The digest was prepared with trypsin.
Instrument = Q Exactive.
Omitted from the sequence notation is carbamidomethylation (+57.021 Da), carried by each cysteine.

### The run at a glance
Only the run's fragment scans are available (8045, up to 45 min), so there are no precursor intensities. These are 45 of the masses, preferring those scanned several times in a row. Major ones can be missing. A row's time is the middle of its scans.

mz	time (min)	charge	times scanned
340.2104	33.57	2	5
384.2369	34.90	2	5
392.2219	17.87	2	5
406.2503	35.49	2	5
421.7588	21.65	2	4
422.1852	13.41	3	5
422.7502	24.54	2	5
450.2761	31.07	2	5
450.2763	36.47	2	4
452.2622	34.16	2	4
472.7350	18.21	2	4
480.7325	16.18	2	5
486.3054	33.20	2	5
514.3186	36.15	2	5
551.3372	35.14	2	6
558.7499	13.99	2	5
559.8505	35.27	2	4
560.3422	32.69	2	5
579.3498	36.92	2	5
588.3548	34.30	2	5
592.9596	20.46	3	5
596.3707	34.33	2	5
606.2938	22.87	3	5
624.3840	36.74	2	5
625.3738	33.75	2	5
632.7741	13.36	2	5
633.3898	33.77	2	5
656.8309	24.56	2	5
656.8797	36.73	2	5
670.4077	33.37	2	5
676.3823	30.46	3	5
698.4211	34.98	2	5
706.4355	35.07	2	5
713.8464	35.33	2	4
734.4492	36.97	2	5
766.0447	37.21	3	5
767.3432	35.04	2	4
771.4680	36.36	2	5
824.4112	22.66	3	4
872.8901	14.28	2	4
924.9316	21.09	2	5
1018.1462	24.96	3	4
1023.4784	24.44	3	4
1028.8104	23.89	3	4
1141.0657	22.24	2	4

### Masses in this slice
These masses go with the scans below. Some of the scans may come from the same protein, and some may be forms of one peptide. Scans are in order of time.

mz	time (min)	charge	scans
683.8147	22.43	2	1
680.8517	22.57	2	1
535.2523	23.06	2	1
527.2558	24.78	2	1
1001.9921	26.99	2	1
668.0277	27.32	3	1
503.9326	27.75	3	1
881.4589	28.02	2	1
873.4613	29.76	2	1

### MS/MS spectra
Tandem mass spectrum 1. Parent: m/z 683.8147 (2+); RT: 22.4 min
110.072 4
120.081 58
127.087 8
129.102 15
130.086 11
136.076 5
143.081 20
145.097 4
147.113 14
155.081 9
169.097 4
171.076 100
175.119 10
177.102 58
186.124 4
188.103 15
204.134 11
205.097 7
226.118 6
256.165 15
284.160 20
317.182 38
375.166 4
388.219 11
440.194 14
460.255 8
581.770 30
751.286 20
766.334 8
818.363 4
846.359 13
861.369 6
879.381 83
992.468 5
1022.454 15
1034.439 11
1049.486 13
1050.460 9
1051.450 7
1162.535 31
Match: KMDIMM[Oxidation]AEPER (55%); else KMDIM[Oxidation]MAEPER (35%)
Too few site-determining ions to place the modification firmly.
Identified fragments for the first candidate: [(175.119, "y1+"), (375.166, "b3+"), (440.194, "y7++"), (766.334, "b6+"), (861.369, "y7-H2O+"), (879.381, "y7+"), (992.468, "y8+")]

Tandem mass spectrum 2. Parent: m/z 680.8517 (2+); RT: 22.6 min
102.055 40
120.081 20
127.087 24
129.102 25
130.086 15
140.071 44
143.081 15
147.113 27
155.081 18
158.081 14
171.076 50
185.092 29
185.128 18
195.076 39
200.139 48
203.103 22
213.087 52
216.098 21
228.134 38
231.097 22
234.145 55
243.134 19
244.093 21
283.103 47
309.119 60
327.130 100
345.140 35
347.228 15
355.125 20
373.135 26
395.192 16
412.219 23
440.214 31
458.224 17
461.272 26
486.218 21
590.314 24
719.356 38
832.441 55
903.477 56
Match: ETNLALEENISK (99%)
Identified fragments: [(102.055, "a1+"), (129.102, "y1-H2O+"), (130.086, "y1-NH3+"), (147.113, "y1+"), (185.128, "int(LA)"), (200.139, "int(NL-CO)"), (203.103, "a2+"), (213.087, "b2-H2O+"), (216.098, "int(TN)"), (228.134, "int(NL)"), (231.097, "b2+"), (234.145, "y2+"), (243.134, "int(LE)"), (244.093, "int(EN)"), (327.130, "b3-H2O+"), (345.140, "b3+"), (347.228, "y3+"), (355.125, "int(EEN-H2O)"), (373.135, "int(EEN)"), (440.214, "b4-H2O+"), (458.224, "b4+"), (461.272, "y4+"), (486.218, "int(LEEN)"), (590.314, "y5+"), (719.356, "y6+"), (832.441, "y7+"), (903.477, "y8+")]

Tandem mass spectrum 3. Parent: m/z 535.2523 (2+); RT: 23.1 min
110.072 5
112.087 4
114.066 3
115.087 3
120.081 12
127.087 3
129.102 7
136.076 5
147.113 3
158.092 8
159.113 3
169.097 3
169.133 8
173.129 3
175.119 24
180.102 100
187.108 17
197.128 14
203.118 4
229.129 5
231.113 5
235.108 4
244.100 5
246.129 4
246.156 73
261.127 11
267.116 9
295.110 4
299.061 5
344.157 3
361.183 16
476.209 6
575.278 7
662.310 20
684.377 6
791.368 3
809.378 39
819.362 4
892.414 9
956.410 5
Match: IM[Oxidation]FSVDDAR (99%)
Identified fragments: [(112.087, "imm(R-NH3)"), (120.081, "imm(F)"), (158.092, "y1-NH3+"), (159.113, "int(SV-CO)"), (169.097, "int(SV-H2O)"), (175.119, "y1+"), (187.108, "int(SV)"), (197.128, "b2-CH4SO+"), (229.129, "y2-NH3+"), (235.108, "int(FS)"), (246.156, "y2+"), (261.127, "b2+"), (267.116, "int(M[Oxidation]F-CO)"), (295.110, "int(M[Oxidation]F)"), (344.157, "y3-NH3+"), (361.183, "y3+"), (476.209, "y4+"), (575.278, "y5+"), (662.310, "y6+"), (791.368, "y7-H2O+"), (809.378, "y7+"), (892.414, "y8-CH4SO+"), (956.410, "y8+")]

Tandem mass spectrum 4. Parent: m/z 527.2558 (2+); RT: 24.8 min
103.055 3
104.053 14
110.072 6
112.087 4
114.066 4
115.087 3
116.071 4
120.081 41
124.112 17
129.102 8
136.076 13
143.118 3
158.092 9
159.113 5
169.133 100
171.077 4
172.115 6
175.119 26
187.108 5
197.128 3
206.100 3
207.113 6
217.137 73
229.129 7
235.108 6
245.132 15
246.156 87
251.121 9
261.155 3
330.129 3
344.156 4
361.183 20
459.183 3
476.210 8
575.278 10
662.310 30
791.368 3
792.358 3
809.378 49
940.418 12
Compared with scan 3, this peptide measures about 15.99 Da lighter. Shared peaks include scan 3's y1+, y2+, y3+, y4+, y5+, y6+ and y7+. Shifted by that mass: scan 3's b2+ to 245.132, y8+ to 940.418.
Match: IMFSVDDAR (99%)
Identified fragments: [(104.053, "imm(M)"), (112.087, "imm(R-NH3)"), (120.081, "imm(F)"), (158.092, "y1-NH3+"), (159.113, "int(SV-CO)"), (175.119, "y1+"), (187.108, "int(SV)"), (207.113, "int(FS-CO)"), (217.137, "a2+"), (229.129, "y2-NH3+"), (235.108, "int(FS)"), (245.132, "b2+"), (246.156, "y2+"), (330.129, "int(VDD)"), (344.156, "y3-NH3+"), (361.183, "y3+"), (459.183, "y4-NH3+"), (476.210, "y4+"), (575.278, "y5+"), (662.310, "y6+"), (791.368, "y7-H2O+"), (792.358, "y7-NH3+"), (809.378, "y7+"), (940.418, "y8+")]

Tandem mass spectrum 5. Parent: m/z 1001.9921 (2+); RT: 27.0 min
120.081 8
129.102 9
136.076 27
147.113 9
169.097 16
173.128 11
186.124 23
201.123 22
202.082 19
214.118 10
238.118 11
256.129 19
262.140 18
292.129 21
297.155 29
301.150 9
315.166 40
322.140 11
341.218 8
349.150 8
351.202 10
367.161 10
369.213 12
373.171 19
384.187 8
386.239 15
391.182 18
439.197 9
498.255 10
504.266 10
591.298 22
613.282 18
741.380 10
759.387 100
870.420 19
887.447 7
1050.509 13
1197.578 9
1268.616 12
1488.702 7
Match: LSNVTGYAFYQPASIEDK (99%)
Identified fragments: [(120.081, "imm(F)"), (129.102, "y1-H2O+"), (136.076, "imm(Y)"), (147.113, "y1+"), (169.097, "int(PA)"), (173.128, "a2+"), (186.124, "int(NV-CO)"), (201.123, "b2+"), (202.082, "int(SN)"), (214.118, "int(NV)"), (238.118, "int(PAS-H2O)"), (256.129, "int(PAS)"), (262.140, "y2+"), (292.129, "int(YQ)"), (297.155, "b3-H2O+"), (301.150, "int(SNV)"), (315.166, "b3+"), (322.140, "int(TGY)"), (369.213, "int(PASI)"), (373.171, "y3-H2O+"), (384.187, "int(QPAS)"), (391.182, "y3+"), (439.197, "int(FYQ)"), (498.255, "b5-NH3+"), (504.266, "y4+"), (591.298, "y5+"), (613.282, "int(PASIED)"), (741.380, "y7-H2O+"), (759.387, "y7+"), (870.420, "y8-NH3+"), (887.447, "y8+"), (1050.509, "y9+"), (1197.578, "y10+"), (1268.616, "y11+"), (1488.702, "y13+")]

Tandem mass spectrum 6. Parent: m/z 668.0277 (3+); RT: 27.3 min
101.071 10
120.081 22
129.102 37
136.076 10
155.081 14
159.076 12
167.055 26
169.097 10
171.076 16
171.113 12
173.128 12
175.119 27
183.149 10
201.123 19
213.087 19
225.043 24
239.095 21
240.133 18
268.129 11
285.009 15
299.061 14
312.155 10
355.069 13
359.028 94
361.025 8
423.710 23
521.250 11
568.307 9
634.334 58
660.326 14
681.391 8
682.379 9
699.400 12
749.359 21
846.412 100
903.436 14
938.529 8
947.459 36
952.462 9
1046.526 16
Match: QKDTLIVSAVTPDLNMTR (90%)
Identified fragments: [(101.071, "a1+"), (120.081, "b2-H2O++"), (159.076, "int(SA)"), (171.113, "int(AV)"), (173.128, "int(VT-CO)"), (175.119, "y1+"), (201.123, "int(VT)"), (213.087, "int(PD)"), (240.133, "b2-NH3+"), (423.710, "y7++"), (521.250, "y4+"), (568.307, "b5-H2O+"), (634.334, "y5+"), (681.391, "b6-H2O+"), (682.379, "b6-NH3+"), (699.400, "b6+"), (749.359, "y6+"), (846.412, "y7+"), (938.529, "b9-H2O+"), (947.459, "y8+"), (1046.526, "y9+")]

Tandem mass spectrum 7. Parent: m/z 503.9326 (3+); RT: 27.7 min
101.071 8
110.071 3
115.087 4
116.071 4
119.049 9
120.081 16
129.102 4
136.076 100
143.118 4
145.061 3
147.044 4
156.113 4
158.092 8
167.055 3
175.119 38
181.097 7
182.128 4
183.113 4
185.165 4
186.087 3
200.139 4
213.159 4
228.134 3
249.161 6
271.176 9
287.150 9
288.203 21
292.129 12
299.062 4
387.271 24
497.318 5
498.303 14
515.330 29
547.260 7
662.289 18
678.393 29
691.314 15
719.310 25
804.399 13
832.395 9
Match: FRENDGLYQVLR (99%)
Identified fragments: [(101.071, "imm(Q)"), (120.081, "imm(F)"), (136.076, "imm(Y)"), (158.092, "y1-NH3+"), (175.119, "y1+"), (185.165, "int(VL-CO)"), (200.139, "int(QV-CO)"), (213.159, "int(VL)"), (228.134, "int(QV)"), (271.176, "y2-NH3+"), (287.150, "b2-NH3+"), (288.203, "y2+"), (292.129, "int(YQ)"), (387.271, "y3+"), (497.318, "y4-H2O+"), (498.303, "y4-NH3+"), (515.330, "y4+"), (547.260, "b4+"), (662.289, "b5+"), (678.393, "y5+"), (691.314, "a6+"), (719.310, "b6+"), (804.399, "a7+"), (832.395, "b7+")]

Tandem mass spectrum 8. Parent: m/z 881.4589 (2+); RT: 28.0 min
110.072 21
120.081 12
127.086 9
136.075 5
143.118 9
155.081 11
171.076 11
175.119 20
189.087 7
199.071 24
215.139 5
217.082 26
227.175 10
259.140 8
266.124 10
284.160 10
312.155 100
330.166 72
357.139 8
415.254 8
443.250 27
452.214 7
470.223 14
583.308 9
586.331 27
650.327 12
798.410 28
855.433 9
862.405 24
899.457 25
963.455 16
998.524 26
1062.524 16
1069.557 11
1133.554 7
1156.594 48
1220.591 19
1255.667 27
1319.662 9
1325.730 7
Match: DTLIVSAVTPDLNM[Oxidation]TR (99%)
Identified fragments: [(175.119, "y1+"), (189.087, "a2+"), (199.071, "b2-H2O+"), (215.139, "int(TL)"), (217.082, "b2+"), (227.175, "int(LI)"), (259.140, "y2-NH3+"), (312.155, "b3-H2O+"), (330.166, "b3+"), (415.254, "a4+"), (443.250, "b4+"), (586.331, "y5-CH4SO+"), (650.327, "y5+"), (798.410, "y7-CH4SO+"), (862.405, "y7+"), (899.457, "y8-CH4SO+"), (963.455, "y8+"), (998.524, "y9-CH4SO+"), (1062.524, "y9+"), (1069.557, "y10-CH4SO+"), (1133.554, "y10+"), (1156.594, "y11-CH4SO+"), (1220.591, "y11+"), (1255.667, "y12-CH4SO+"), (1319.662, "y12+")]

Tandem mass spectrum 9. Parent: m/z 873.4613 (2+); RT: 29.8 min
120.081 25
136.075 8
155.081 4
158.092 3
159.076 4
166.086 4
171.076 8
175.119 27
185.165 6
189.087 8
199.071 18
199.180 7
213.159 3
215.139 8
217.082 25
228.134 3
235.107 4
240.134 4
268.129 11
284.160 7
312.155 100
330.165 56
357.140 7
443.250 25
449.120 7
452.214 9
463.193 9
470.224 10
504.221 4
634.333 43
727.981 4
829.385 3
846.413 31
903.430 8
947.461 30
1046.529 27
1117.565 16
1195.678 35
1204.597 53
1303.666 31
Against scan 8, the neutral mass is about 16.00 Da lighter. Recurring here: that scan's b2+, b3+, b4+ and y1+. Shifted by that mass: scan 8's y5+ to 634.333, y7+ to 846.413, y8+ to 947.461, y9+ to 1046.529, y10+ to 1117.565.
Match: DTLIVSAVTPDLNMTR (99%)
Identified fragments: [(158.092, "y1-NH3+"), (159.076, "int(SA)"), (175.119, "y1+"), (185.165, "int(IV-CO)"), (189.087, "a2+"), (199.071, "b2-H2O+"), (213.159, "int(IV)"), (215.139, "int(TL)"), (217.082, "b2+"), (228.134, "int(LN)"), (312.155, "b3-H2O+"), (330.165, "b3+"), (443.250, "b4+"), (504.221, "y4-NH3+"), (634.333, "y5+"), (829.385, "y7-NH3+"), (846.413, "y7+"), (947.461, "y8+"), (1046.529, "y9+"), (1117.565, "y10+"), (1204.597, "y11+"), (1303.666, "y12+")]

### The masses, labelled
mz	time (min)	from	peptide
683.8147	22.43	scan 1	KMDIMM[Oxidation]AEPER (site uncertain)
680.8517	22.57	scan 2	ETNLALEENISK
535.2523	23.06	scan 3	IM[Oxidation]FSVDDAR
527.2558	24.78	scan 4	IMFSVDDAR
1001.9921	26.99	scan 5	LSNVTGYAFYQPASIEDK
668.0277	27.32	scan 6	QKDTLIVSAVTPDLNMTR
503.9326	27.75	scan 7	FRENDGLYQVLR
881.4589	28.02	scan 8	DTLIVSAVTPDLNM[Oxidation]TR
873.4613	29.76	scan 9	DTLIVSAVTPDLNMTR